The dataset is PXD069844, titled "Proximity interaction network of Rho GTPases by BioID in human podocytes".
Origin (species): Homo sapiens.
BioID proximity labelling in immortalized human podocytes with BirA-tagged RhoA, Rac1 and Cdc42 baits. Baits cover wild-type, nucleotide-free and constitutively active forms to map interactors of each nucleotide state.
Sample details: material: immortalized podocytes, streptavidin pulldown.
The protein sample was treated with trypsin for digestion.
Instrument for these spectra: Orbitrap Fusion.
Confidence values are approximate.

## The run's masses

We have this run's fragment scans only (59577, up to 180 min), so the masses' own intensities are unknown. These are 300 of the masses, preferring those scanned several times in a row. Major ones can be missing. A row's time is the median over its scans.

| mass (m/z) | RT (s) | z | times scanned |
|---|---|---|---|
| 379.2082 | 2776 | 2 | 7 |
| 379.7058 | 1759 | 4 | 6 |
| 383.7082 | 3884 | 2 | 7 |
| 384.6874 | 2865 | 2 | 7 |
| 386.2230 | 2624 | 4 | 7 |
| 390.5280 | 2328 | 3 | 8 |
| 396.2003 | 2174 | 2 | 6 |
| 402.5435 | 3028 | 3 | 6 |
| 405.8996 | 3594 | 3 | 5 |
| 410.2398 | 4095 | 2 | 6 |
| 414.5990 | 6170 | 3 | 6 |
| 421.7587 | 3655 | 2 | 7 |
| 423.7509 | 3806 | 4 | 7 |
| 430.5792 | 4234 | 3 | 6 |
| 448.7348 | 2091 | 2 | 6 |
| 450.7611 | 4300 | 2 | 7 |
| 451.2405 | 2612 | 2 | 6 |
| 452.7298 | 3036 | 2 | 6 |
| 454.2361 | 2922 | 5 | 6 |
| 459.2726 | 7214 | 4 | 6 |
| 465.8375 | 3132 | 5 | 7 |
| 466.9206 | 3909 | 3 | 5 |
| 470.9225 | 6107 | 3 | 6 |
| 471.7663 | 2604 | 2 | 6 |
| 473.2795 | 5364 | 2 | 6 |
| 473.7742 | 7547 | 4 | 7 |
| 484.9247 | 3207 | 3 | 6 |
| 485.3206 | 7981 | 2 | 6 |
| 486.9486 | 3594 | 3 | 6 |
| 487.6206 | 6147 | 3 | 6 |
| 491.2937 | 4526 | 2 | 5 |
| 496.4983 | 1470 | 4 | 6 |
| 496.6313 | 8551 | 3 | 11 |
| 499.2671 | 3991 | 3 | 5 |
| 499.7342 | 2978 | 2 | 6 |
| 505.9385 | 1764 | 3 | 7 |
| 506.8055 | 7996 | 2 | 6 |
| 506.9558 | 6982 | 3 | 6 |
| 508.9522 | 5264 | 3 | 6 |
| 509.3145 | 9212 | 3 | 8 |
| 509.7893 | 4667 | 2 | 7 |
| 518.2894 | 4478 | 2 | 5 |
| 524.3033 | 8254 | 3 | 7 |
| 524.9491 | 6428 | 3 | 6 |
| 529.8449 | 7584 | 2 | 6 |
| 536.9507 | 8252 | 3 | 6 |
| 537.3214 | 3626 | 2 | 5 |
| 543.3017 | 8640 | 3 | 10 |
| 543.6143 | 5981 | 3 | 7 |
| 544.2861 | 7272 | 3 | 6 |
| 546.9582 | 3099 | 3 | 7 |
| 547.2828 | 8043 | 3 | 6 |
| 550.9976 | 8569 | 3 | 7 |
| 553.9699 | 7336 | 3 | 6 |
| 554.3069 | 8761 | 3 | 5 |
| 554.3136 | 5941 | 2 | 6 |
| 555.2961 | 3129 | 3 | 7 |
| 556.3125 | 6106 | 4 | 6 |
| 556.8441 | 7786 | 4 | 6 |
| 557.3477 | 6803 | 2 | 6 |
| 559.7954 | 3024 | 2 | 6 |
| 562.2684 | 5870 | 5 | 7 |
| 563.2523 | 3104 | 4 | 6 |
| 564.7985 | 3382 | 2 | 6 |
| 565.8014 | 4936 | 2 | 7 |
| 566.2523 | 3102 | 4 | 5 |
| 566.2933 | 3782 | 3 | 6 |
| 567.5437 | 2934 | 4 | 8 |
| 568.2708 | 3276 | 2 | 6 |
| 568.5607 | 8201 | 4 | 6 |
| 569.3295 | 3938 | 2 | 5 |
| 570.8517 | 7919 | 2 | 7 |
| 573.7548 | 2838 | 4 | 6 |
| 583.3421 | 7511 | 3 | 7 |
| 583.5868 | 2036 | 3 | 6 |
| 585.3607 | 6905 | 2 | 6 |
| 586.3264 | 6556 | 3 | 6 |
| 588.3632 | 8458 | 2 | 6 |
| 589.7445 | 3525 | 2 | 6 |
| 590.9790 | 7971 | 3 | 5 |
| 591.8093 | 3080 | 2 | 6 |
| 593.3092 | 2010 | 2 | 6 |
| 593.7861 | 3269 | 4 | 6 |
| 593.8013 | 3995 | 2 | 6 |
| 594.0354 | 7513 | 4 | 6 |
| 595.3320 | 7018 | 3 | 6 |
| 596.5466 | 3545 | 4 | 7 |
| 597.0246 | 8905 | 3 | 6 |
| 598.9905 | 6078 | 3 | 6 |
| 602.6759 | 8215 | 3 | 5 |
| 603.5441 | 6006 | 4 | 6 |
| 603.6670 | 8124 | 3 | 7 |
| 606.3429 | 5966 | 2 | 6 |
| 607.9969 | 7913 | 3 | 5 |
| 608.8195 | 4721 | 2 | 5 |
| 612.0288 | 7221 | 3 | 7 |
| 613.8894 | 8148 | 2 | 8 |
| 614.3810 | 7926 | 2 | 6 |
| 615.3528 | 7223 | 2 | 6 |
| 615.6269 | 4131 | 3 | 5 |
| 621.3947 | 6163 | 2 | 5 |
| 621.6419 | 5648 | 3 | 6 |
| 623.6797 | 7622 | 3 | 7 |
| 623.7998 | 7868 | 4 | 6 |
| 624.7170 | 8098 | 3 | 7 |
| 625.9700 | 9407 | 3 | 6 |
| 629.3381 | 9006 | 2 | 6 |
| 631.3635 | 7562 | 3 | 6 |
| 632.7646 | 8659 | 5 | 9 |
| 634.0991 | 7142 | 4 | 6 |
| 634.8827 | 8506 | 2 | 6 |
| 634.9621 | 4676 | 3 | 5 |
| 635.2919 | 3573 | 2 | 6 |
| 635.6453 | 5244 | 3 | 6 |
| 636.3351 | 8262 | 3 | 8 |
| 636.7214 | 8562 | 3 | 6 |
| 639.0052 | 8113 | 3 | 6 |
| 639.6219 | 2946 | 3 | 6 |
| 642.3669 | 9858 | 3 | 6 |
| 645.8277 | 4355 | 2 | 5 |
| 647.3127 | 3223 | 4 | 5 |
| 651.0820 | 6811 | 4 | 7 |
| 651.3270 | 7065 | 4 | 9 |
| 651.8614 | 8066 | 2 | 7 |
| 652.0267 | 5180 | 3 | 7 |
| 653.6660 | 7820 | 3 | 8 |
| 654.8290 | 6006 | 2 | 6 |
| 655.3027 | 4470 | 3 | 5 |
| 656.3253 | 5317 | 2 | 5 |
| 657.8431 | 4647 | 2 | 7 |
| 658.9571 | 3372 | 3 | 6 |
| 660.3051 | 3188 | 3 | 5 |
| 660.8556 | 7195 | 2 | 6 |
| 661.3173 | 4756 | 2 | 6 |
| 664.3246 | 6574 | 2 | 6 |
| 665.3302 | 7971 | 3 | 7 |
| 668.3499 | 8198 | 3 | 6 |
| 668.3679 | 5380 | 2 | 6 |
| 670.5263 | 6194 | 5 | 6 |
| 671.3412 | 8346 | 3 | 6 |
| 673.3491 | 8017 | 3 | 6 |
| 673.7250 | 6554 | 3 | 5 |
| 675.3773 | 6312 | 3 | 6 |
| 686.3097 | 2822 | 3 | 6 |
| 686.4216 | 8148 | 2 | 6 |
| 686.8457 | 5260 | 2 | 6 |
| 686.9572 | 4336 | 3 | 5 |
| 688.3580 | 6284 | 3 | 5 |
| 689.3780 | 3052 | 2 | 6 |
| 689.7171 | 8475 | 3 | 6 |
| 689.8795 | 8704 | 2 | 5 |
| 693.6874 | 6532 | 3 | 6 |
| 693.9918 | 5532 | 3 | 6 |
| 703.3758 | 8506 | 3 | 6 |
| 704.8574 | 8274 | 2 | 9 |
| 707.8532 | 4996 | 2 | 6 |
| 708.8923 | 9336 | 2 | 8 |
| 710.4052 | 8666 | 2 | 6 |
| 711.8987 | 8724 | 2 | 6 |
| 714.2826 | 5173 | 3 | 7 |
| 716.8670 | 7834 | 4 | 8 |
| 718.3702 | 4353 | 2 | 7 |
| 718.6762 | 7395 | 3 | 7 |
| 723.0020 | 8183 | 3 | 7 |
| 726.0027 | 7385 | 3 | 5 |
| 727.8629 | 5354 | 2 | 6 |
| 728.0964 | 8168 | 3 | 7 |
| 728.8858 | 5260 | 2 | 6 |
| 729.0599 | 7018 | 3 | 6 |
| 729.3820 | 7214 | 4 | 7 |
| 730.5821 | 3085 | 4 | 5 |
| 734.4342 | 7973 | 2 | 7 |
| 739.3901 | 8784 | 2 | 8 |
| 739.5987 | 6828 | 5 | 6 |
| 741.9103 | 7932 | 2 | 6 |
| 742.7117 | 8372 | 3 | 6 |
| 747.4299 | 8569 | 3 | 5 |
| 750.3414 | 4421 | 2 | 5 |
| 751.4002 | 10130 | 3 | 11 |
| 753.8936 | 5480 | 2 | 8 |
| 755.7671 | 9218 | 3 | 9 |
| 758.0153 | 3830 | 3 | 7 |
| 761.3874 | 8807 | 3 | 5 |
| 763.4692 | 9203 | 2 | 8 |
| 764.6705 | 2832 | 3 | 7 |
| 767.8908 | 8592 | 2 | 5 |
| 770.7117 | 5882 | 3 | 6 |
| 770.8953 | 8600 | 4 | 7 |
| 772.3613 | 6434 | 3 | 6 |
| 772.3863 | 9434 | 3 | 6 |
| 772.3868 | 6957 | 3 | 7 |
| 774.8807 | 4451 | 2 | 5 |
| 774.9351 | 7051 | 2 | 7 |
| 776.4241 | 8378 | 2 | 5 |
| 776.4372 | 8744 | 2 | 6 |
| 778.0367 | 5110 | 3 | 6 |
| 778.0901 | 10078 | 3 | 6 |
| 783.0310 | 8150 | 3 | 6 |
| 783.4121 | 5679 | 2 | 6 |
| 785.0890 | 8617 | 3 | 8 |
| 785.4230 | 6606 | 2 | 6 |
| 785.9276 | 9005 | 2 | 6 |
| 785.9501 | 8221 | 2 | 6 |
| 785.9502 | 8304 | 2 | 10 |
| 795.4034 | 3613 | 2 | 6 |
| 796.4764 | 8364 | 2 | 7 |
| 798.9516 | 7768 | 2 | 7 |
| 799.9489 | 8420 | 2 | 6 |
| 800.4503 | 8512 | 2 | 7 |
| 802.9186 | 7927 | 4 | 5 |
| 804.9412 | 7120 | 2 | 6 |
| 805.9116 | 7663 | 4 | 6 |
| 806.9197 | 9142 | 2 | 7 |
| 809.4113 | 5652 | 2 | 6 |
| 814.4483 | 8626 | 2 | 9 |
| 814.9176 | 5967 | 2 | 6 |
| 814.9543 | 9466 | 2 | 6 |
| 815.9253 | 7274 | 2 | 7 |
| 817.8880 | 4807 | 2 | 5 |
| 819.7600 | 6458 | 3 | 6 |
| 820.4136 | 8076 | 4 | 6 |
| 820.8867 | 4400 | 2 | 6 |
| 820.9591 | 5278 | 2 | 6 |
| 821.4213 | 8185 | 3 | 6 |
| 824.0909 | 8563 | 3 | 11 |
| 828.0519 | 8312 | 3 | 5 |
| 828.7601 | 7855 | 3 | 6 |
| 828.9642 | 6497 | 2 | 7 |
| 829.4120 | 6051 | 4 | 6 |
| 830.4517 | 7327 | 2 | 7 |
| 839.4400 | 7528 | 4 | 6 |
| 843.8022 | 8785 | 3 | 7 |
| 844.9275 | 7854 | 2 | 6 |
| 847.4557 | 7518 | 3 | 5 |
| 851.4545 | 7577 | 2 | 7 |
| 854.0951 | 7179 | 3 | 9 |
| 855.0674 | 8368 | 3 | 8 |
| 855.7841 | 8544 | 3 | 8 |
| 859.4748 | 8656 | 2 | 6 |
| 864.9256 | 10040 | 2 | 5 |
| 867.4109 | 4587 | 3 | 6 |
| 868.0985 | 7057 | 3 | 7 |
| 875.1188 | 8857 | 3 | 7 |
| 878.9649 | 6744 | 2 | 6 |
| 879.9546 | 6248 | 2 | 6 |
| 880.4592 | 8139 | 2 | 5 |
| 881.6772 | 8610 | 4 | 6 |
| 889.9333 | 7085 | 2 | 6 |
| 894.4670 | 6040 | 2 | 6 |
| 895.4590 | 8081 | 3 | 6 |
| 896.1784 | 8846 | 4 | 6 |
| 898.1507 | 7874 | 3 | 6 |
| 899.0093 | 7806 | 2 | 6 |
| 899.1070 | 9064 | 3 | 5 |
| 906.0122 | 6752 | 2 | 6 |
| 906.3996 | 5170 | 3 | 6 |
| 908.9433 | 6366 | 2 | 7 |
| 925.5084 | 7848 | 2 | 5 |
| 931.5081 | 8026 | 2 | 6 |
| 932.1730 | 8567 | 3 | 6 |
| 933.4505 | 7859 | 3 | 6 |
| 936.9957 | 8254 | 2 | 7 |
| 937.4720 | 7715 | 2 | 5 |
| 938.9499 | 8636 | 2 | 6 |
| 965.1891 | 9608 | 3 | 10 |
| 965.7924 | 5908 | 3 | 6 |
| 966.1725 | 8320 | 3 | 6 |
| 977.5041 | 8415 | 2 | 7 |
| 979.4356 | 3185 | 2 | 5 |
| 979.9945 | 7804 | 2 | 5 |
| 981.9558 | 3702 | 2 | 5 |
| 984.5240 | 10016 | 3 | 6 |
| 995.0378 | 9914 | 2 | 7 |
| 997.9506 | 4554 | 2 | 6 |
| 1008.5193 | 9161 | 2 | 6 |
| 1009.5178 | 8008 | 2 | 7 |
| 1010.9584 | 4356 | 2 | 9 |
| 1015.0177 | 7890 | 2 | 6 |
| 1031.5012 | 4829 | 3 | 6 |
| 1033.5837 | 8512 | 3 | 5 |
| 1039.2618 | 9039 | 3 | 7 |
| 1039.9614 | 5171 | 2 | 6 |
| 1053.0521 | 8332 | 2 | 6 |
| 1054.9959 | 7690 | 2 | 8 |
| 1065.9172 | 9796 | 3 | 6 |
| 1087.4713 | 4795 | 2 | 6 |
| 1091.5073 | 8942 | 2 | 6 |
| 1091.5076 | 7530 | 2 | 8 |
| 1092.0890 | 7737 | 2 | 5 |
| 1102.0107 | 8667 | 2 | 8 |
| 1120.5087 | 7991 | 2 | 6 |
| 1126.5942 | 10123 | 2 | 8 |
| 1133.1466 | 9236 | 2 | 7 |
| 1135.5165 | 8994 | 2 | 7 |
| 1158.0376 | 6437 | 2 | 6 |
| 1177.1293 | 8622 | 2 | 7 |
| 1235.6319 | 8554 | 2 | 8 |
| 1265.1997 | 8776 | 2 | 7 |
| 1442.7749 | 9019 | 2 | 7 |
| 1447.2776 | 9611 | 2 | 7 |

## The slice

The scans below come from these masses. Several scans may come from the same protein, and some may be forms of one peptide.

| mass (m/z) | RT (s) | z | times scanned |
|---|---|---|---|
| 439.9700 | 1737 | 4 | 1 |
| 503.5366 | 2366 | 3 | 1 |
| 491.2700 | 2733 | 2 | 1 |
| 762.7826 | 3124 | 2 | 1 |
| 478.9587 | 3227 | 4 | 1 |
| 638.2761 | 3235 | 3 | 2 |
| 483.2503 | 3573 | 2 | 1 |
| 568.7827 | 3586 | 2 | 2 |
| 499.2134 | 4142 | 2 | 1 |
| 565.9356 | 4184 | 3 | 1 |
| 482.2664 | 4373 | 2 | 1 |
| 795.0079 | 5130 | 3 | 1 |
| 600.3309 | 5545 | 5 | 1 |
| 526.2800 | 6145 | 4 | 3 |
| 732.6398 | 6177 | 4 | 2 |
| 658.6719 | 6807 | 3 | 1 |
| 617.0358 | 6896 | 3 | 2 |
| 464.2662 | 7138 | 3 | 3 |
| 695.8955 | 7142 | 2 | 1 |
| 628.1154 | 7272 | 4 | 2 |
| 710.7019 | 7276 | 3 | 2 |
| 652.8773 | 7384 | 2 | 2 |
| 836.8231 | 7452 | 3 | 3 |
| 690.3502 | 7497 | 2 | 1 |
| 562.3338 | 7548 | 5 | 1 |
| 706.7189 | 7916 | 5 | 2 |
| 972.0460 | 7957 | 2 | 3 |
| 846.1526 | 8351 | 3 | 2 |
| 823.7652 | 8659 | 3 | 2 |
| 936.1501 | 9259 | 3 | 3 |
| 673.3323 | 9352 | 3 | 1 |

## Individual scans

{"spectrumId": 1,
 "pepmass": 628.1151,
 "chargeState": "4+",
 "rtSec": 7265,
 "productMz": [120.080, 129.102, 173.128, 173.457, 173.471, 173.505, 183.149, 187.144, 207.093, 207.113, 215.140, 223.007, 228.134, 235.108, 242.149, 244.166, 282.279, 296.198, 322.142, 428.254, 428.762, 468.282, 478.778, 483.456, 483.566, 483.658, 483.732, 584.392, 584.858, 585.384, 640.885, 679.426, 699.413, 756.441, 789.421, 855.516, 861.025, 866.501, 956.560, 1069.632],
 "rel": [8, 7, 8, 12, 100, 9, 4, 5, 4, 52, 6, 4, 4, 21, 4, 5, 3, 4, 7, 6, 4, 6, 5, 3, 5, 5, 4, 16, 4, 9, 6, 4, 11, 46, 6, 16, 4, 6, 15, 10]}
Sequences that fit:
1. SFSPLKEPLTIQVLTVGN(deam)ALRPK - 98%
Protein: A disintegrin and metalloproteinase with thrombospondin motifs 1 (ADAMTS1, Q9UHI8)
Assignments: 207.11 a2, 756.44 y7, 235.11 b2, 584.39 y5, 855.52 y8, 956.56 y9, 699.41 y6, 1069.63 y10, 120.08 immonium F, 129.10 y1-H2O, 322.14 b3, 468.28 int. PLKE, 215.14 int. LT, 428.25 y8++, 789.42 b7, 187.14 int. LT-CO, 478.78 y9++, 244.17 y2, 861.03 y16++, 228.13 int. QV, 584.86 y11++, 242.15 int. IQ

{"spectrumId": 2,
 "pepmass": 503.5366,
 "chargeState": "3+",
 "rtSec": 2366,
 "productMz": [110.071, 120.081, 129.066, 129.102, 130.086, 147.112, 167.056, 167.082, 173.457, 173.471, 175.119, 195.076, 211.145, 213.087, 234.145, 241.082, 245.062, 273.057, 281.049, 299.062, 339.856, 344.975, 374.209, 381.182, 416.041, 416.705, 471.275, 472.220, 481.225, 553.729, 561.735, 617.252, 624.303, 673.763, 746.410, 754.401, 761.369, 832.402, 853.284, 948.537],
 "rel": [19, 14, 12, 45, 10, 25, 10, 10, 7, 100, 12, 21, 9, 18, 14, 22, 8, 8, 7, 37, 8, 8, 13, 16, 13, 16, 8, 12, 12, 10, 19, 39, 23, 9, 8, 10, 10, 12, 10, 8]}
Sequences that fit:
1. EEQC(cm)EAHNEFSK - 99%
Protein: A disintegrin and metalloproteinase with thrombospondin motifs 1 (ADAMTS1, Q9UHI8)
Assignments: 129.10 y1-H2O, 617.25 y10-NH3++, 147.11 y1, 624.30 y5, 241.08 b2-H2O, 561.74 y9++, 110.07 immonium H, 416.71 y7++, 381.18 y6++, 234.15 y2, 120.08 immonium F, 832.40 y7, 481.23 y8++, 472.22 y8-H2O++, 130.09 y1-NH3, 761.37 y6

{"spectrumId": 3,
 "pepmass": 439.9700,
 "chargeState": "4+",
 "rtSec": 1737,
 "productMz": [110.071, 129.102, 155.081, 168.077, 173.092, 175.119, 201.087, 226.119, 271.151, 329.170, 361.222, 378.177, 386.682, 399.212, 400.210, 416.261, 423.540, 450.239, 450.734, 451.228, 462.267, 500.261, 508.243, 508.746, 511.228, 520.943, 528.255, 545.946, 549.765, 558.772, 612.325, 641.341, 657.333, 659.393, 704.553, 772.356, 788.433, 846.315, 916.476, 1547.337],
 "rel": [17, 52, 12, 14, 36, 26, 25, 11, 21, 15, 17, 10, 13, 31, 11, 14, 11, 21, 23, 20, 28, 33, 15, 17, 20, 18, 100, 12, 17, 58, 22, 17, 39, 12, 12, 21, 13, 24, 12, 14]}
Sequences that fit: none found

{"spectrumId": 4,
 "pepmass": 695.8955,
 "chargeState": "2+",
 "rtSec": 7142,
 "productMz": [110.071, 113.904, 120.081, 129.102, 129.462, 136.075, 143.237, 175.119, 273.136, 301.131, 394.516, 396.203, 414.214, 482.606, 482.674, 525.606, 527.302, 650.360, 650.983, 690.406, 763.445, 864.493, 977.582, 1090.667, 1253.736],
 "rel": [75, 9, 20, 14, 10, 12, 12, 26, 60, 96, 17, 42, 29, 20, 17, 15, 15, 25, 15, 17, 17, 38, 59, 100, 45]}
Sequences that fit:
1. HYLLTLFSVAAR - 99%
Protein: A disintegrin and metalloproteinase with thrombospondin motifs 1 (ADAMTS1, Q9UHI8)
Assignments: 1090.67 y10, 301.13 b2, 110.07 immonium H, 273.14 a2, 977.58 y9, 1253.74 y11, 396.20 b3-H2O, 864.49 y8, 414.21 b3, 175.12 y1, 650.36 y6, 120.08 immonium F, 763.45 y7, 527.30 b4, 136.08 immonium Y

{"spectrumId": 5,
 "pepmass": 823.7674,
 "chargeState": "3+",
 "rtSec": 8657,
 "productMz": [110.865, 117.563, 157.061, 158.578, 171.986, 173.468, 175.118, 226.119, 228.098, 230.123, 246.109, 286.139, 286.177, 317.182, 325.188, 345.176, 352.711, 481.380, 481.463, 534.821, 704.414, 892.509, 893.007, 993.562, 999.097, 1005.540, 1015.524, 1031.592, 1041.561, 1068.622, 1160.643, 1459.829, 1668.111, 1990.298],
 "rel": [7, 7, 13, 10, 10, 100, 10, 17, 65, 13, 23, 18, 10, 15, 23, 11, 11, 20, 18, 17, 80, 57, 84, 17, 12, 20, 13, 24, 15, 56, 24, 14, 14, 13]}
Sequences that fit:
1. SSAVDPEPQVK(cm)LEDVLPLAFTR - 40%
Protein: Heterochromatin protein 1-binding protein 3 (HP1BP3, Q5SSJ5), if the peptide is right
Assignments: 893.01 y15++ 13C, 704.41 y6, 228.10 b3-H2O, 892.51 y15++, 1031.59 y9, 1160.64 y10, 246.11 b3, 325.19 int. PQV, 1005.54 y17++, 286.14 int. AVD, 226.12 int. PQ, 317.18 a4, 1459.83 y12, 1015.52 b19-NH3++, 157.06 b2-H2O, 345.18 b4, 352.71 y6++, 286.18 int. VK(cm), 175.12 y1

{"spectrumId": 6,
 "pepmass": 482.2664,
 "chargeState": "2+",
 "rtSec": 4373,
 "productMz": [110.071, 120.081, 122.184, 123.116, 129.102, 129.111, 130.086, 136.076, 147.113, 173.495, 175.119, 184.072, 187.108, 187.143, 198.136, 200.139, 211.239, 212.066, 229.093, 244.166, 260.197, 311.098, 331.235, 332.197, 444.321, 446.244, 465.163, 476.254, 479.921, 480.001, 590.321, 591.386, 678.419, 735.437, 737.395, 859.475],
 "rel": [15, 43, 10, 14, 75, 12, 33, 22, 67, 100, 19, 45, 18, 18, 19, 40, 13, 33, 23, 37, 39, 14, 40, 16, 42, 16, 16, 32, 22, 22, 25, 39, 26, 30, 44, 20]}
Sequences that fit:
1. NNGSFLAIK - 99%
Protein: A disintegrin and metalloproteinase with thrombospondin motifs 1 (ADAMTS1, Q9UHI8)
Assignments: 129.10 y1-H2O, 147.11 y1, 120.08 immonium F, 444.32 y4, 331.24 y3, 260.20 y2, 591.39 y5, 212.07 b2-NH3, 130.09 y1-NH3, 735.44 y7, 678.42 y6, 229.09 b2, 332.20 int. FLA

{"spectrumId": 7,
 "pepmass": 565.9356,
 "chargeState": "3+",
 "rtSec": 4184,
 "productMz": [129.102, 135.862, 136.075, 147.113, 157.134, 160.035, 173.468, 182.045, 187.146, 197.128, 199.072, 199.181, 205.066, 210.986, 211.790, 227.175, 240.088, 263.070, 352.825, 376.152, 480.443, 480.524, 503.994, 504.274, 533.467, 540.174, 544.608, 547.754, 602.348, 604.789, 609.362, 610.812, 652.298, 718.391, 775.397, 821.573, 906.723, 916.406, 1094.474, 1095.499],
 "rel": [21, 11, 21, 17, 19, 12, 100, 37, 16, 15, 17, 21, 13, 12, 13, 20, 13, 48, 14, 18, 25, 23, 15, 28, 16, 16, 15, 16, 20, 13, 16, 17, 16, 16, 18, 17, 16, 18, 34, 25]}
Sequences that fit:
1. DM(ox)LLLAC(cm)SQDEQKK - 90%
Protein: Rho-associated protein kinase 1 (ROCK1, Q13464)
Assignments: 263.07 b2, 1094.47 y9, 129.10 y1-H2O, 376.15 b3, 775.40 y6, 147.11 y1, 199.07 b2-CH4SO, 609.36 b6-CH4SO, 547.75 y9++, 544.61 prec-CH4SO+++

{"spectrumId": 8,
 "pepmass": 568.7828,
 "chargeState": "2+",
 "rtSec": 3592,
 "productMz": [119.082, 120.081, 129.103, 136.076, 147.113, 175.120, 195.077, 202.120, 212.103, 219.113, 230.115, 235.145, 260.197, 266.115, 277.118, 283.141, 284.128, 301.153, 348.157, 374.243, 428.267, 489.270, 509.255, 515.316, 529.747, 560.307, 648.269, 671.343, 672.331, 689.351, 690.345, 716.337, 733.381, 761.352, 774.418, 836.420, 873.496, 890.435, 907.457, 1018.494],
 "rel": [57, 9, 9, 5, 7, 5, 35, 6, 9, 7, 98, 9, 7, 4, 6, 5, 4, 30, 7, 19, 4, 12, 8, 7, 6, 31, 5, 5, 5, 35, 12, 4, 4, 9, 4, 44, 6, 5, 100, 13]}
Sequences that fit:
1. TQAFEADNLK - 99%
Protein: Rho-associated protein kinase 1 (ROCK1, Q13464)
Assignments: 907.46 y8, 230.12 b2, 836.42 y7, 689.35 y6, 560.31 y5, 301.15 b3, 374.24 y3, 1018.49 y9-NH3, 489.27 y4, 212.10 b2-H2O, 129.10 y1-H2O, 120.08 immonium F, 509.26 y9-H2O++, 219.11 int. AF, 147.11 y1, 348.16 int. AFE, 260.20 y2, 202.12 a2, 277.12 int. FE, 283.14 b3-H2O, 890.44 y8-NH3, 671.34 y6-H2O, 284.13 b3-NH3

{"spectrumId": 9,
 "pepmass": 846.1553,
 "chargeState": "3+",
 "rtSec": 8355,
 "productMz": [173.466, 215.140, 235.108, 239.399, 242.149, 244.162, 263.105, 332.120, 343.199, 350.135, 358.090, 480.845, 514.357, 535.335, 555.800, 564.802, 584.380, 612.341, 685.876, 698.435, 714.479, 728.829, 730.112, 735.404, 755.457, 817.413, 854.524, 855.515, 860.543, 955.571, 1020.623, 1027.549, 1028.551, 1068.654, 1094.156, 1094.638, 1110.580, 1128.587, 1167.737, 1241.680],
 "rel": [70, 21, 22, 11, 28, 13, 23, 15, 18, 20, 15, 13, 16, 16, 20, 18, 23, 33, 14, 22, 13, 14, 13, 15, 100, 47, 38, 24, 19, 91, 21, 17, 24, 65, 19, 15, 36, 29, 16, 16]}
Sequences that fit:
1. (fo)-SFSPLKEPLTIQVLTVGNALRPK - 30%
2. SFS(fo)PLKEPLTIQVLTVGNALRPK - 30%
3. S(fo)FSPLKEPLTIQVLTVGNALRPK - 25%
Protein: A disintegrin and metalloproteinase with thrombospondin motifs 1 (ADAMTS1, Q9UHI8)
Assignments (top candidate): 755.46 y7, 955.57 y9, 1068.65 y10, 817.41 b7, 854.52 y8, 1110.58 b10-H2O, 612.34 b11-H2O++, 1128.59 b10, 242.15 int. IQ, 263.11 b2, 698.44 y6, 235.11 a2, 215.14 int. LT, 555.80 b10-H2O++, 350.14 b3, 860.54 y16++, 1094.16 y20++, 343.20 int. TIQ, 564.80 b10++, 1027.55 b9, 1241.68 b11, 1167.74 y11, 332.12 b3-H2O, 244.16 y2

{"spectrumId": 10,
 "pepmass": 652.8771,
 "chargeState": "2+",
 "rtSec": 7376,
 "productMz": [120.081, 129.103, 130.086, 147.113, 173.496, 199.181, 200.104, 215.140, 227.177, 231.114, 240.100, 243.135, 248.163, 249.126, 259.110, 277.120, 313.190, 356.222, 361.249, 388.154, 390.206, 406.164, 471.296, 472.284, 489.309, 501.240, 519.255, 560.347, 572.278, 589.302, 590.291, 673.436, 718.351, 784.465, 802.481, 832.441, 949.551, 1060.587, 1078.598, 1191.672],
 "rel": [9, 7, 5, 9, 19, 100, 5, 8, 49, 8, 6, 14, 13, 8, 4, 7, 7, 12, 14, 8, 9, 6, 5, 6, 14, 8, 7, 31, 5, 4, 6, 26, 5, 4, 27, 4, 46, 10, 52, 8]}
Sequences that fit:
1. LLEFELAQLTK - 99%
Protein: Rho-associated protein kinase 1 (ROCK1, Q13464)
Assignments: 199.18 a2, 1078.60 y9, 227.18 b2, 949.55 y8, 560.35 y5, 802.48 y7, 673.44 y6, 361.25 y3, 489.31 y4, 243.14 int. LE, 248.16 y2, 356.22 b3, 1060.59 y9-H2O, 390.21 int. LEF, 147.11 y1, 120.08 immonium F, 1191.67 y10, 249.13 int. EF-CO, 215.14 int. LT, 388.15 int. EFE-H2O, 313.19 int. LAQ, 129.10 y1-H2O, 519.26 int. LEFE, 277.12 int. EF, 472.28 y4-NH3, 406.16 int. EFE, 200.10 int. AQ, 471.30 y4-H2O, 130.09 y1-NH3, 259.11 int. EF-H2O, 784.47 y7-H2O

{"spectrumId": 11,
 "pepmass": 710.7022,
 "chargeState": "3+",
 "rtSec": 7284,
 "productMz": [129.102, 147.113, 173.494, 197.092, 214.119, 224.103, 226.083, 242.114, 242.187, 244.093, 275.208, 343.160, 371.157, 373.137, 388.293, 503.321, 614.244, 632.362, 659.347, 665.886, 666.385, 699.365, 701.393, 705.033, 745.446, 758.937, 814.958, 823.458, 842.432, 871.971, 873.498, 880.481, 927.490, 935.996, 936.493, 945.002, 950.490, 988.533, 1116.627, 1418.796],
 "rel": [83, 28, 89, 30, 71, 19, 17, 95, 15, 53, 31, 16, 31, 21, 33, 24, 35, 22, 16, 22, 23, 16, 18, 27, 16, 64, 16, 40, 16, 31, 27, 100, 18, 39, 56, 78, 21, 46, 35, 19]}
Sequences that fit:
1. (fo)-NVENEVSTLKDQLEDLKK - 85%
Protein: Rho-associated protein kinase 1 (ROCK1, Q13464)
Assignments: 880.48 y15++, 242.11 b2, 129.10 y1-H2O, 945.00 y16++, 214.12 a2, 758.94 y13++, 936.49 y16-NH3++, 244.09 int. EN, 988.53 y8, 823.46 y14++, 936.00 y16-H2O++, 1116.63 y9, 614.24 b5, 388.29 y3, 275.21 y2, 871.97 y15-NH3++, 371.16 b3, 147.11 y1, 705.03 prec-NH3+++, 873.50 y7, 503.32 y4, 666.39 y11++ 13C, 665.89 y11++, 632.36 y5, 373.14 int. ENE, 224.10 b2-H2O, 226.08 int. EN-H2O, 343.16 a3, 745.45 y6, 242.19 int. LK

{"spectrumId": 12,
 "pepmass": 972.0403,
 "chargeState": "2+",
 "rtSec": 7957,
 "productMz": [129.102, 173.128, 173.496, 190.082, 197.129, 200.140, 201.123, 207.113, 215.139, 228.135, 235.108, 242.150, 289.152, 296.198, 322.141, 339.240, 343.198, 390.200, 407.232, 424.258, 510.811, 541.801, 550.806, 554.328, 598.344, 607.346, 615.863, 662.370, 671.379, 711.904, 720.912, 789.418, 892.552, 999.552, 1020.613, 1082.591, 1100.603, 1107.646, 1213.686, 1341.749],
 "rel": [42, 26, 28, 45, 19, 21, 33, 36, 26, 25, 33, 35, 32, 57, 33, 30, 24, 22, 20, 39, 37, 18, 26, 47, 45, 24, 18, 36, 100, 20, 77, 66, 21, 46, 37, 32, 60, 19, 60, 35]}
Relative to scan 1, this peptide measures about 566.37 Da lighter. Shared peaks include scan 1's b2, b3 and b7. Shifted by that mass: that scan's y7 to 190.08 (y2 here), y8 to 289.15 (y3 here), y9 to 390.20 (y4 here).
Sequences that fit:
1. SFSPLKEPLTIQVLTVGN - 90%
Protein: A disintegrin and metalloproteinase with thrombospondin motifs 1 (ADAMTS1, Q9UHI8)
Assignments: 671.38 b12++, 720.91 b13++, 789.42 b7, 1100.60 b10, 1213.69 b11, 999.55 b9, 190.08 y2, 598.34 b11-H2O++, 662.37 b12-H2O++, 207.11 a2, 1341.75 b12, 242.15 int. IQ, 322.14 b3, 201.12 int. TV, 235.11 b2, 1082.59 b10-H2O, 289.15 y3, 339.24 int. PLK, 215.14 int. LT, 550.81 b10++, 173.13 int. TV-CO, 228.14 int. QV, 607.35 b11++, 343.20 int. TIQ, 390.20 y4, 200.14 int. QV-CO, 711.90 b13-H2O++, 197.13 int. LT-H2O, 541.80 b10-H2O++

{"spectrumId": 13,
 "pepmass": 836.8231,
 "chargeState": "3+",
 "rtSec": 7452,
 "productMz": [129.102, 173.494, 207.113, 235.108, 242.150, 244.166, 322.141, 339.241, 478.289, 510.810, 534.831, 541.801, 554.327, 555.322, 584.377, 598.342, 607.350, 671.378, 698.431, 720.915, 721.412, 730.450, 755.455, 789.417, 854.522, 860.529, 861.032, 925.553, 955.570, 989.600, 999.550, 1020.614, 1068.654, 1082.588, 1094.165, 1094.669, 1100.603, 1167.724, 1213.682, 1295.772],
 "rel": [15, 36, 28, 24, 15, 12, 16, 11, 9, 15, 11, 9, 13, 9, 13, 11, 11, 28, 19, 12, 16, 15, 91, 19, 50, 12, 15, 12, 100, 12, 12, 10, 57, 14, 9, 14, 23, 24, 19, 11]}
Against scan 1, the neutral mass is about 0.98 Da lighter. Recurring here: scan 1's b2, b3, b7 and y2. Moved by the same mass, divided by the ion's charge: scan 1's y6 to 698.43, y7 to 755.46, y8 to 854.52, y9 to 955.57, y9++ to 478.29.
Sequences that fit:
1. SFSPLKEPLTIQVLTVGNALRPK - 99%
Protein: A disintegrin and metalloproteinase with thrombospondin motifs 1 (ADAMTS1, Q9UHI8)
Assignments: 955.57 y9, 755.46 y7, 1068.65 y10, 854.52 y8, 207.11 a2, 671.38 b12++, 235.11 b2, 1167.72 y11, 1100.60 b10, 1213.68 b11, 698.43 y6, 789.42 b7, 721.41 b13++ 13C, 322.14 b3, 861.03 y16++ 13C, 242.15 int. IQ, 129.10 y1-H2O, 1094.67 y20++ 13C, 1082.59 b10-H2O, 860.53 y16++, 244.17 y2, 720.92 b13++, 999.55 b9, 339.24 int. PLK, 607.35 b11++, 1295.77 y12, 534.83 y10++, 598.34 b11-H2O++, 478.29 y9++, 541.80 b10-H2O++, 1094.17 y20++

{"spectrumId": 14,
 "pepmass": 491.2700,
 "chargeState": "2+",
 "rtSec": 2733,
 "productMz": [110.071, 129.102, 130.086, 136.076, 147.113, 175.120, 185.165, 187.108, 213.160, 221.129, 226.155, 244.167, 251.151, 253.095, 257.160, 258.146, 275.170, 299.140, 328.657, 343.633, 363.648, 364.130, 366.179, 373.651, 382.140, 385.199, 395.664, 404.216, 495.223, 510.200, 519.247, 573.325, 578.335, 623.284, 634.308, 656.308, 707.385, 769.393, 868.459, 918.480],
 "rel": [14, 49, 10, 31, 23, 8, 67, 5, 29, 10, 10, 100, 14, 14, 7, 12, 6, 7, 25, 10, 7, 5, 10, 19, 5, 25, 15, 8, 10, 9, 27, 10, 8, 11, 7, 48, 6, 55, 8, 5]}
Sequences that fit:
1. LVIHDEQK - 99%
Protein: A disintegrin and metalloproteinase with thrombospondin motifs 1 (ADAMTS1, Q9UHI8)
Assignments: 185.17 a2, 769.39 y6, 129.10 y1-H2O, 656.31 y5, 213.16 b2, 519.25 y4, 385.20 y6++, 328.66 y5++, 147.11 y1, 110.07 immonium H, 253.10 int. HD, 251.15 int. IH, 258.15 y2-NH3, 130.09 y1-NH3, 366.18 int. IHD, 495.22 int. IHDE, 510.20 int. HDEQ, 578.34 b5, 868.46 y7, 404.22 y3, 707.39 b6, 275.17 y2, 382.14 int. HDE, 364.13 int. HDE-H2O

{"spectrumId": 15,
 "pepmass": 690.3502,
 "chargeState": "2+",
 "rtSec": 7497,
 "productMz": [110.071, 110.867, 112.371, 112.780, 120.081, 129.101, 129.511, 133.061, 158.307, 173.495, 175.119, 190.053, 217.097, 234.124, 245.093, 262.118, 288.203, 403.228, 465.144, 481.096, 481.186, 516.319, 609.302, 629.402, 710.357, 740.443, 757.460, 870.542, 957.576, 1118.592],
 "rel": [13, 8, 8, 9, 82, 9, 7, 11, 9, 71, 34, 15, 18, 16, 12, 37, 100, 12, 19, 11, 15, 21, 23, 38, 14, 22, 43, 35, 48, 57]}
Sequences that fit:
1. FNC(cm)SLQILDLR - 99%
Protein: Protein phosphatase 1 regulatory subunit 37 (PPP1R37, O75864)
Assignments: 288.20 y2, 120.08 immonium F, 1118.59 y9, 957.58 y8, 757.46 y6, 629.40 y5, 262.12 b2, 870.54 y7, 175.12 y1, 516.32 y4, 234.12 a2, 403.23 y3, 245.09 b2-NH3

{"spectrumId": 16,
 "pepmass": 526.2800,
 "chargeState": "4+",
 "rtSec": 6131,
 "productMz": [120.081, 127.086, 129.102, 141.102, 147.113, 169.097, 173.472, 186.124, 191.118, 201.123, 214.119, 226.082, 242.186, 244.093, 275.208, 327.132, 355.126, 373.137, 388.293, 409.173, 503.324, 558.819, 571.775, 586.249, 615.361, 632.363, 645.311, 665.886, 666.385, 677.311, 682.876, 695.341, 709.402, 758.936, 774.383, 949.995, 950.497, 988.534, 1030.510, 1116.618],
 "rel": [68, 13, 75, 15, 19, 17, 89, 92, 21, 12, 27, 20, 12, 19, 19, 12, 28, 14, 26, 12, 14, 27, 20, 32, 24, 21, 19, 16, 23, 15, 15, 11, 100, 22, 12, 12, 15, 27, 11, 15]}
Compared with scan 11, the neutral mass is about 27.99 Da lighter. Shared peaks include that scan's y2, y3, y4, y5, y8, y9, y11++ and y13++. Shifted by that mass: that scan's b2 to 214.12, b5 to 586.25.
Sequences that fit:
1. NVENEVSTLKDQLEDLKK - 99%
Protein: Rho-associated protein kinase 1 (ROCK1, Q13464)
Assignments: 709.40 y12++, 186.12 a2, 129.10 y1-H2O, 586.25 b5, 355.13 int. ENE-H2O, 988.53 y8, 558.82 y9++, 214.12 b2, 388.29 y3, 615.36 y10++, 666.39 y11++ 13C, 758.94 y13++, 632.36 y5, 226.08 int. EN-H2O, 275.21 y2, 244.09 int. EN, 147.11 y1, 665.89 y11++, 1116.62 y9, 503.32 y4, 373.14 int. ENE, 242.19 int. LK

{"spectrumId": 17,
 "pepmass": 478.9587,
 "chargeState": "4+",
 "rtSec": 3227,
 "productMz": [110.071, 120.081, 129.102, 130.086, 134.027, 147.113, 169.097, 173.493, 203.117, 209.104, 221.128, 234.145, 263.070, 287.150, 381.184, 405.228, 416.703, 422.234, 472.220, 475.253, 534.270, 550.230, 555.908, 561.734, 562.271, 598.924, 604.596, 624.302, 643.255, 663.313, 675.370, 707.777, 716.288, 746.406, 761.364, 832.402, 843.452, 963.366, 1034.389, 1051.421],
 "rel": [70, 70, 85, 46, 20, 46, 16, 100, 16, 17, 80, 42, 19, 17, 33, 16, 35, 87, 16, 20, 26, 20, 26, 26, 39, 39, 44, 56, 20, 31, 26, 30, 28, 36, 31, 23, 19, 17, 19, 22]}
Against scan 2, the neutral mass is about 404.22 Da heavier. Recurring here: scan 2's y1, y2, y5, y6, y6++, y7, y7++ and y9++.
Sequences that fit:
1. TFREEQC(cm)EAHNEFSK - 99%
Protein: A disintegrin and metalloproteinase with thrombospondin motifs 1 (ADAMTS1, Q9UHI8)
Assignments: 129.10 y1-H2O, 221.13 a2, 120.08 immonium F, 110.07 immonium H, 624.30 y5, 130.09 y1-NH3, 147.11 y1, 604.60 y14+++, 234.15 y2, 416.70 y7++, 381.18 y6++, 663.31 b5, 761.36 y6, 534.27 b4, 561.73 y9++, 832.40 y7, 209.10 int. AH, 203.12 b3++, 472.22 y8-H2O++, 405.23 b3

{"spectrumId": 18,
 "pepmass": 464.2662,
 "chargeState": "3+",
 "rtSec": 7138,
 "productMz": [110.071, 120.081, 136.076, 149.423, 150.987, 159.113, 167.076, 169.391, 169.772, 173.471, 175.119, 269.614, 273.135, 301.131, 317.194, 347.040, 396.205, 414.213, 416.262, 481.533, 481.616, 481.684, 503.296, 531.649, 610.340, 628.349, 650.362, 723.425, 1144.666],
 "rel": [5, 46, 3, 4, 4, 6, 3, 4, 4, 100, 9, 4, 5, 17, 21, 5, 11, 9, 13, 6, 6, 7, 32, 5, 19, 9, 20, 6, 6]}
Same neutral mass as scan 4, in a different charge state and at about the same time. Shared peaks include scan 4's b2, b3, y1 and y6.
Sequences that fit:
1. HYLLTLFSVAAR - 99%
Protein: A disintegrin and metalloproteinase with thrombospondin motifs 1 (ADAMTS1, Q9UHI8)
Assignments: 120.08 immonium F, 503.30 y5, 317.19 y3, 650.36 y6, 610.34 b5-H2O, 301.13 b2, 416.26 y4, 396.21 b3-H2O, 175.12 y1, 628.35 b5, 414.21 b3, 723.43 b6-H2O, 110.07 immonium H, 273.14 a2, 136.08 immonium Y

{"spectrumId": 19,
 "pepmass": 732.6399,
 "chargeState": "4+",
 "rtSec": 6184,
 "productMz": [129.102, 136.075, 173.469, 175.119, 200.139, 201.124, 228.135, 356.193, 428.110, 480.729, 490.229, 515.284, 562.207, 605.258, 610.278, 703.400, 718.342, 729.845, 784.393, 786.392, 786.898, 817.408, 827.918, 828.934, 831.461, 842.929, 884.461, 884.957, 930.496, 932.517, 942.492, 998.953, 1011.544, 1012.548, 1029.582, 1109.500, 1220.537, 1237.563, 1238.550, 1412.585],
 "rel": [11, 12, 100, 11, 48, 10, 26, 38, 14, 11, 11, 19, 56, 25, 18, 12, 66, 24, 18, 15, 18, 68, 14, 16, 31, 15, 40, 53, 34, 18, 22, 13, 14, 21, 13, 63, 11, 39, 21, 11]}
Sequences that fit:
1. ISGSVTSAK(cm)PGYHDIITIPTGATNIEVK - 30%
Protein: A disintegrin and metalloproteinase with thrombospondin motifs 1 (ADAMTS1, Q9UHI8), if the peptide is right
Assignments: 831.46 y8, 729.85 b14++, 515.28 y10++, 786.90 b15++ 13C, 842.93 b16++, 786.39 b15++, 1011.54 y10-H2O, 136.08 immonium Y, 703.40 y6, 129.10 y1-H2O, 201.12 b2

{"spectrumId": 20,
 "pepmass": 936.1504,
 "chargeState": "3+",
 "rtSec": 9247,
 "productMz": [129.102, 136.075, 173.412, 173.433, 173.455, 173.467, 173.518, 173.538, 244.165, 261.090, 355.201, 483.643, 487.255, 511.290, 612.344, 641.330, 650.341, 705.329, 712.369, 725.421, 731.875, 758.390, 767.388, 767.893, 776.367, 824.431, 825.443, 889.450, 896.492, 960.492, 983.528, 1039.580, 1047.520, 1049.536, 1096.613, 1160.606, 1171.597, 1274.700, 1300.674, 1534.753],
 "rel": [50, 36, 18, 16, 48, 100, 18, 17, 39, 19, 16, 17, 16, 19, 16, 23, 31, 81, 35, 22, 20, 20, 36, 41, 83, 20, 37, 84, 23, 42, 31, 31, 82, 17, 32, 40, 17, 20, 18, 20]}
Sequences that fit:
1. SGEKPLLGGSLMEYAILSAIAAM(ox)NEPK - 99%
Protein: Heterochromatin protein 1-binding protein 3 (HP1BP3, Q5SSJ5)
Assignments: 889.45 y8, 776.37 y7, 1047.52 y10, 705.33 y6, 129.10 y1-H2O, 960.49 y9, 767.89 b15++ 13C, 1160.61 y11, 244.17 y2, 136.08 immonium Y, 767.39 b15++, 712.37 y7-CH4SO, 1096.61 y11-CH4SO, 1039.58 b11, 650.34 b13++, 983.53 y10-CH4SO, 641.33 b13-H2O++, 896.49 y9-CH4SO, 725.42 b7, 758.39 b15-H2O++, 731.88 b14++, 261.09 int. ME, 511.29 b11-H2O++, 355.20 y3-H2O, 487.26 y4, 612.34 b6

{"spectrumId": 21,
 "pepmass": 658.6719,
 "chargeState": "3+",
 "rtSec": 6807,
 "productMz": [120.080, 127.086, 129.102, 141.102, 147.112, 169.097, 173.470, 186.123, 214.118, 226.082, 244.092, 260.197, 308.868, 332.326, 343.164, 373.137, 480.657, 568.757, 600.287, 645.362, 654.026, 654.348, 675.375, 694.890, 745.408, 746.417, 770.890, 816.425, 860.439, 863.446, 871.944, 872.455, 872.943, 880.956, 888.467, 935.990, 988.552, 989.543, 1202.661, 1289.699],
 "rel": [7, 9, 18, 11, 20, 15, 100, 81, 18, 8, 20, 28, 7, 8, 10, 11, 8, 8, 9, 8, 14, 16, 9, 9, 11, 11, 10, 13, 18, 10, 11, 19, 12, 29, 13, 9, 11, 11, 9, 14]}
Compared with scan 16, the neutral mass is about 128.10 Da lighter. Shared peaks include scan 16's b2 and y1. Moved by the same mass, divided by the ion's charge: that scan's y3 to 260.20 (y2 here), y8 to 860.44 (y7 here), y12++ to 645.36 (y11++ here), y13++ to 694.89 (y12++ here).
Sequences that fit:
1. NVENEVSTLKDQLEDLK - 99%
Protein: Rho-associated protein kinase 1 (ROCK1, Q13464)
Assignments: 186.12 a2, 880.96 y15++, 260.20 y2, 244.09 int. EN, 147.11 y1, 214.12 b2, 129.10 y1-H2O, 860.44 y7, 1289.70 y11, 816.43 y14++, 373.14 int. ENE, 871.94 y15-H2O++, 745.41 y6, 343.16 b3, 1202.66 y10, 694.89 y12++, 226.08 int. EN-H2O, 645.36 y11++

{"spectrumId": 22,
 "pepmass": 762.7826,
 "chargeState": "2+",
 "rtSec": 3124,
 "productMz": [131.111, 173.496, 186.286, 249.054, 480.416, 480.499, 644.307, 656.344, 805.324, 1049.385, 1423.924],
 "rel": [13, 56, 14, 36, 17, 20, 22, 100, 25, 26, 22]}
Sequences that fit:
1. SC(cm)NLEDC(cm)PDNNGK - 90%
Protein: A disintegrin and metalloproteinase with thrombospondin motifs 1 (ADAMTS1, Q9UHI8)
Assignments: 249.05 b2, 1049.39 y9, 805.32 y7, 644.31 y6

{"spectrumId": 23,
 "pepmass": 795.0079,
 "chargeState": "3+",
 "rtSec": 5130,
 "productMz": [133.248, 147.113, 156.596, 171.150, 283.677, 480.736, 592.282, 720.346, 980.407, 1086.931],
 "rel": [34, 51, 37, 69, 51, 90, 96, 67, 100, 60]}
Sequences that fit:
1. VVDGTPC(cm)SPDSTSVC(cm)VQGQC(cm)VK - 60%
Protein: A disintegrin and metalloproteinase with thrombospondin motifs 1 (ADAMTS1, Q9UHI8), if the peptide is right
Assignments: 980.41 y8, 592.28 y5, 171.15 a2, 720.35 y6, 147.11 y1

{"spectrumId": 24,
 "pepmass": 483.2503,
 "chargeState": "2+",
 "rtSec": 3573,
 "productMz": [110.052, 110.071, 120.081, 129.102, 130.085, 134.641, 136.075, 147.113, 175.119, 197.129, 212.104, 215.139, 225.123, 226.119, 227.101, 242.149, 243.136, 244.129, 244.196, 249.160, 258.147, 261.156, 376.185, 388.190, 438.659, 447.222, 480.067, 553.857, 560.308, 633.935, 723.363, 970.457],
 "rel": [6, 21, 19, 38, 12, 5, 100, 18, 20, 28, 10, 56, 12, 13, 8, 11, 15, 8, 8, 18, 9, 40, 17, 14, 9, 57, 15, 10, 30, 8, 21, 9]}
Sequences that fit:
1. ELYLADNK - 99%
Protein: Protein phosphatase 1 regulatory subunit 37 (PPP1R37, O75864)
Assignments: 136.08 immonium Y, 447.22 y4, 215.14 a2, 261.16 y2, 129.10 y1-H2O, 560.31 y5, 723.36 y6, 147.11 y1, 376.19 y3, 243.14 b2, 388.19 b3-H2O, 225.12 b2-H2O, 130.09 y1-NH3, 244.13 y2-NH3

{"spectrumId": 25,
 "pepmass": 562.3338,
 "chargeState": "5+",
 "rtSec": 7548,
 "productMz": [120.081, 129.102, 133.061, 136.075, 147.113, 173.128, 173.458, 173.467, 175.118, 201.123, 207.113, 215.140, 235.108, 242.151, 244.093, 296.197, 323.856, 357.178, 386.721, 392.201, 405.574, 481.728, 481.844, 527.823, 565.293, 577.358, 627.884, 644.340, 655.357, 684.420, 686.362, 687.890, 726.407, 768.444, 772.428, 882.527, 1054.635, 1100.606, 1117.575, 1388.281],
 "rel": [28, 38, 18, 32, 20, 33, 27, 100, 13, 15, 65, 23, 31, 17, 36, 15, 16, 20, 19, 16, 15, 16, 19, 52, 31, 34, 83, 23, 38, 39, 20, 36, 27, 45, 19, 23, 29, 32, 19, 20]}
Sequences that fit:
1. SFSPLKEPLTIQVLTVGNALRPK(cm)IK - 35%
Protein: A disintegrin and metalloproteinase with thrombospondin motifs 1 (ADAMTS1, Q9UHI8), if the peptide is right
Assignments: 627.88 y11++, 207.11 a2, 527.82 y9++, 768.44 b14-H2O++, 684.42 y12++, 129.10 y1-H2O, 577.36 y10++, 173.13 int. TV-CO, 1100.61 b10, 235.11 b2, 1054.64 y9, 120.08 immonium F, 215.14 y3-NH3++, 147.11 y1, 242.15 int. IQ, 201.12 int. TV

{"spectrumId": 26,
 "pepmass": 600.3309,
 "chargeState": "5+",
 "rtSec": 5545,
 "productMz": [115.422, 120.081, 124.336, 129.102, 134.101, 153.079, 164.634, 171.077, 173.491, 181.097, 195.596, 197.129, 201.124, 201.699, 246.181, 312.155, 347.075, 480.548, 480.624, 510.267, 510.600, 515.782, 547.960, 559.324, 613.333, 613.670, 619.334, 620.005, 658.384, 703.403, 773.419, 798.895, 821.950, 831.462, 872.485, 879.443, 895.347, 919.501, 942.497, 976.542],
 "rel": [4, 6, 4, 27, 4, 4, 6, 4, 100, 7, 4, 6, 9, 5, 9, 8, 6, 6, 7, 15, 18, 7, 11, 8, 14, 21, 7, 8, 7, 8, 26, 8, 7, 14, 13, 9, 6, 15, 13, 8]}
Sequences that fit:
1. KISGSVTSAKPGYHDIITIPTGATNIEVK - 90%
Protein: A disintegrin and metalloproteinase with thrombospondin motifs 1 (ADAMTS1, Q9UHI8)
Assignments: 129.10 y1-H2O, 510.60 b15+++ 13C, 510.27 b15+++, 919.50 y27+++, 831.46 b9, 547.96 b16+++, 246.18 y2, 703.40 y6, 976.54 b19-NH3++, 619.33 b18+++

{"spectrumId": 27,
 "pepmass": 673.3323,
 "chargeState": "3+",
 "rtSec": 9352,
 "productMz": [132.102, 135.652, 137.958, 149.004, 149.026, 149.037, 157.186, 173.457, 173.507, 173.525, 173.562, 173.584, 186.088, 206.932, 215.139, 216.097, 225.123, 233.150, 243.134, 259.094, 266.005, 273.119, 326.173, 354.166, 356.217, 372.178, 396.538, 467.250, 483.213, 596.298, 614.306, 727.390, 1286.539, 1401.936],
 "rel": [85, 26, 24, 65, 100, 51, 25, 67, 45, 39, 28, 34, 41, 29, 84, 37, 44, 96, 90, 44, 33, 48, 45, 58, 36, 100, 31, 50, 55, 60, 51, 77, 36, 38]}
Sequences that fit:
1. ELEELLLEASQESGQETL - 90%
Protein: Protein phosphatase 1 regulatory subunit 37 (PPP1R37, O75864)
Assignments: 372.18 b3, 233.15 y2, 243.13 b2, 132.10 y1, 215.14 a2, 727.39 b6, 596.30 b5-H2O, 354.17 b3-H2O, 483.21 b4-H2O, 614.31 b5, 273.12 int. SGQ, 225.12 b2-H2O, 259.09 int. EE, 186.09 int. GQ, 216.10 int. SQ, 356.22 int. ELL

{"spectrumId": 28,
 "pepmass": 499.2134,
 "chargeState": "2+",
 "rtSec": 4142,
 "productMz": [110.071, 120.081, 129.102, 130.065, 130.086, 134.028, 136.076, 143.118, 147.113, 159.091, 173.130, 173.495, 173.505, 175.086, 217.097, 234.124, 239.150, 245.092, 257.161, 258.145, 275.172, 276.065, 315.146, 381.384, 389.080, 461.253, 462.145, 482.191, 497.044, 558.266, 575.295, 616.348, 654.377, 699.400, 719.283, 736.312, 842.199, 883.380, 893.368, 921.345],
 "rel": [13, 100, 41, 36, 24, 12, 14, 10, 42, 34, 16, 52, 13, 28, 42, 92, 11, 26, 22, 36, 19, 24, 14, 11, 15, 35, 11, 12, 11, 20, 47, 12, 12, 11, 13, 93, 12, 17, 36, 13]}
Sequences that fit:
1. NFC(cm)NWQK - 99%
Protein: A disintegrin and metalloproteinase with thrombospondin motifs 1 (ADAMTS1, Q9UHI8)
Assignments: 120.08 immonium F, 736.31 y5, 234.12 a2, 575.30 y4, 147.11 y1, 129.10 y1-H2O, 258.15 y2-NH3, 461.25 y3, 159.09 immonium W, 245.09 b2-NH3, 130.09 y1-NH3, 276.07 int. C(cm)N, 257.16 y2-H2O, 558.27 y4-NH3, 275.17 y2, 883.38 y6, 315.15 int. WQ, 719.28 y5-NH3, 462.15 int. C(cm)NW

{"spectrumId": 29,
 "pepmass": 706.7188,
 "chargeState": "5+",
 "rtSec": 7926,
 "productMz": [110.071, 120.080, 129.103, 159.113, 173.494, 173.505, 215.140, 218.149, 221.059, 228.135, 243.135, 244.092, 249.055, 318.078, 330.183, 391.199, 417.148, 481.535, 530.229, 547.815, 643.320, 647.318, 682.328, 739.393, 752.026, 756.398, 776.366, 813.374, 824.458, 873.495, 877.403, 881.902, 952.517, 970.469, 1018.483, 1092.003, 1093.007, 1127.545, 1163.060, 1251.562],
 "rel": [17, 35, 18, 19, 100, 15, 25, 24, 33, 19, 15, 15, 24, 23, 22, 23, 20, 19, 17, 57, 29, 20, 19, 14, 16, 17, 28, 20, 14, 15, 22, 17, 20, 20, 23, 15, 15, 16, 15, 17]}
Sequences that fit:
1. SC(cm)SVIEDDGLQAAFTTAHELGHVFNM(ox)PHDDAK - 90%
Protein: A disintegrin and metalloproteinase with thrombospondin motifs 1 (ADAMTS1, Q9UHI8)
Assignments: 120.08 immonium F, 221.06 a2, 249.06 b2, 218.15 y2, 391.20 int. AAFT, 1018.48 y18++, 318.08 b3-H2O, 417.15 b4-H2O, 813.37 y14++, 682.33 y6, 129.10 y1-H2O, 110.07 immonium H, 881.90 y15++, 530.23 b5-H2O, 752.03 y20+++, 1163.06 y21++, 1092.00 y19++

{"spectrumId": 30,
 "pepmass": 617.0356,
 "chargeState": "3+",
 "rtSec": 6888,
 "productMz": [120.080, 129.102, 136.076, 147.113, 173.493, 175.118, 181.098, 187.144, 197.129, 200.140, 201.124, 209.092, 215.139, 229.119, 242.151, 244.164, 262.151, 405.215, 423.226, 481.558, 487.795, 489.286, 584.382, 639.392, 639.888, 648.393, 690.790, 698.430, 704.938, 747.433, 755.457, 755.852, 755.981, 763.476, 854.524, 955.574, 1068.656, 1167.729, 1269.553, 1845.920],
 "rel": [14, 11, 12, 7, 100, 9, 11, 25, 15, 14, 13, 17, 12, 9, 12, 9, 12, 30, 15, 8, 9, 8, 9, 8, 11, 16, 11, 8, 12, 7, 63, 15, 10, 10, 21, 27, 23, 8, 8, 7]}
Against scan 13, this peptide measures about 659.36 Da lighter. Recurring here: that scan's y2, y6, y7, y8, y9, y10 and y11.
Sequences that fit:
1. EPLTIQVLTVGNALRPK - 99%
Protein: A disintegrin and metalloproteinase with thrombospondin motifs 1 (ADAMTS1, Q9UHI8)
Assignments: 755.46 y7, 955.57 y9, 1068.66 y10, 854.52 y8, 209.09 b2-H2O, 648.39 y12++, 423.23 b4-H2O, 704.94 y13++, 639.89 y12-NH3++, 129.10 y1-H2O, 244.16 y2, 584.38 y5, 639.39 y12-H2O++, 1167.73 y11, 698.43 y6, 147.11 y1

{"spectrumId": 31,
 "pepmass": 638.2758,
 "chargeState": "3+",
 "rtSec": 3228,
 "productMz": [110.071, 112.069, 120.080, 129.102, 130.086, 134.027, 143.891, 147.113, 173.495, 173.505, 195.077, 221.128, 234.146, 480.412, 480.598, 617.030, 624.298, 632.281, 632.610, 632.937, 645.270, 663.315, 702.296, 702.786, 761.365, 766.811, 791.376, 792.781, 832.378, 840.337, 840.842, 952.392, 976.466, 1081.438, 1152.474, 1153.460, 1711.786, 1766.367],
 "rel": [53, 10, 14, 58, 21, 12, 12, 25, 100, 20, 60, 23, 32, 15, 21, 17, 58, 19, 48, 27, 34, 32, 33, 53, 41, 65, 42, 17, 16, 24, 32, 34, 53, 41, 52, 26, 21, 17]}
The same neutral mass as scan 17, at another charge and at about the same time. The peaks in common include that scan's b5, y1, y2, y5 and y6.
Sequences that fit:
1. TFREEQC(cm)EAHNEFSK - 99%
Protein: A disintegrin and metalloproteinase with thrombospondin motifs 1 (ADAMTS1, Q9UHI8)
Assignments: 766.81 b12++, 624.30 y5, 129.10 y1-H2O, 110.07 immonium H, 1152.47 b9, 632.61 prec-NH3+++, 791.38 b6, 761.37 y6, 1081.44 b8, 645.27 b10++, 952.39 b7, 702.30 b11++, 840.84 b13++ 13C, 234.15 y2, 663.32 b5, 147.11 y1, 840.34 b13++, 221.13 a2, 130.09 y1-NH3, 632.28 prec-H2O+++, 120.08 immonium F

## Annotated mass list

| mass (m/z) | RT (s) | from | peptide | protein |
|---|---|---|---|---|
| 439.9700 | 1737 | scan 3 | unknown | - |
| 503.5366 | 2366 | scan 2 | EEQC(cm)EAHNEFSK | ADAMTS1 |
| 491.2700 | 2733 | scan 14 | LVIHDEQK | ADAMTS1 |
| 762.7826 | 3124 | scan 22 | SC(cm)NLEDC(cm)PDNNGK | ADAMTS1 |
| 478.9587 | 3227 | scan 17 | TFREEQC(cm)EAHNEFSK | ADAMTS1 |
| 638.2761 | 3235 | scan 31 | TFREEQC(cm)EAHNEFSK | ADAMTS1 |
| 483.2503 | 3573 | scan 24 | ELYLADNK | PPP1R37 |
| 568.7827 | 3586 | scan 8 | TQAFEADNLK | ROCK1 |
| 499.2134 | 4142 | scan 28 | NFC(cm)NWQK | ADAMTS1 |
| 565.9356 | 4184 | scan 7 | DM(ox)LLLAC(cm)SQDEQKK | ROCK1 |
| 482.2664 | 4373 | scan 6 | NNGSFLAIK | ADAMTS1 |
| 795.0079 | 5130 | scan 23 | VVDGTPC(cm)SPDSTSVC(cm)VQGQC(cm)VK (uncertain) | ADAMTS1, if the peptide is right |
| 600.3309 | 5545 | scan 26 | KISGSVTSAKPGYHDIITIPTGATNIEVK | ADAMTS1 |
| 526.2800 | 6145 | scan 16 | NVENEVSTLKDQLEDLKK | ROCK1 |
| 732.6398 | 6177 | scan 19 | ISGSVTSAK(cm)PGYHDIITIPTGATNIEVK (only a guess) | ADAMTS1, if the peptide is right |
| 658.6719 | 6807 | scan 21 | NVENEVSTLKDQLEDLK | ROCK1 |
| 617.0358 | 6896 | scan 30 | EPLTIQVLTVGNALRPK | ADAMTS1 |
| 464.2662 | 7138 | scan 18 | HYLLTLFSVAAR | ADAMTS1 |
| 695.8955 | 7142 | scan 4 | HYLLTLFSVAAR | ADAMTS1 |
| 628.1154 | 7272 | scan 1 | SFSPLKEPLTIQVLTVGN(deam)ALRPK | ADAMTS1 |
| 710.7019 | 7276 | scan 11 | (fo)-NVENEVSTLKDQLEDLKK | ROCK1 |
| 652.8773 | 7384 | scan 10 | LLEFELAQLTK | ROCK1 |
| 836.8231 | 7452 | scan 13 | SFSPLKEPLTIQVLTVGNALRPK | ADAMTS1 |
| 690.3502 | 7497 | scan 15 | FNC(cm)SLQILDLR | PPP1R37 |
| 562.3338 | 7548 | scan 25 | SFSPLKEPLTIQVLTVGNALRPK(cm)IK (only a guess) | ADAMTS1, if the peptide is right |
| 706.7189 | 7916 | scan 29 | SC(cm)SVIEDDGLQAAFTTAHELGHVFNM(ox)PHDDAK | ADAMTS1 |
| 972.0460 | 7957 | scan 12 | SFSPLKEPLTIQVLTVGN | ADAMTS1 |
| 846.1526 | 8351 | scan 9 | (fo)-SFSPLKEPLTIQVLTVGNALRPK (site uncertain) | ADAMTS1 |
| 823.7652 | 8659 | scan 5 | SSAVDPEPQVK(cm)LEDVLPLAFTR (only a guess) | HP1BP3, if the peptide is right |
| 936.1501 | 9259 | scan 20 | SGEKPLLGGSLMEYAILSAIAAM(ox)NEPK | HP1BP3 |
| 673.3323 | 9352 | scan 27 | ELEELLLEASQESGQETL | PPP1R37 |

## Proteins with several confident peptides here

- Scans 1, 2, 4, 6, 9, 12, 13, 14, 17, 18, 22, 26, 28, 29, 30 and 31: 12 peptides of A disintegrin and metalloproteinase with thrombospondin motifs 1 (ADAMTS1, Q9UHI8). These scans cover residues 280-291, 310-317, 331-337, 384-415, 607-634, 726-754, 763-771 and 813-835 of its 967 residues. Scans 19, 23 and 25 may belong here too.
- Scans 7, 8, 10, 11, 16 and 21: 5 peptides of Rho-associated protein kinase 1 (ROCK1, Q13464). These scans cover residues 511-528, 792-801, 820-830 and 1294-1307 of its 1354 residues.
- Scans 15, 24 and 27: 3 peptides of Protein phosphatase 1 regulatory subunit 37 (PPP1R37, O75864). These scans cover residues 251-258, 274-284 and 674-691 of its 691 residues.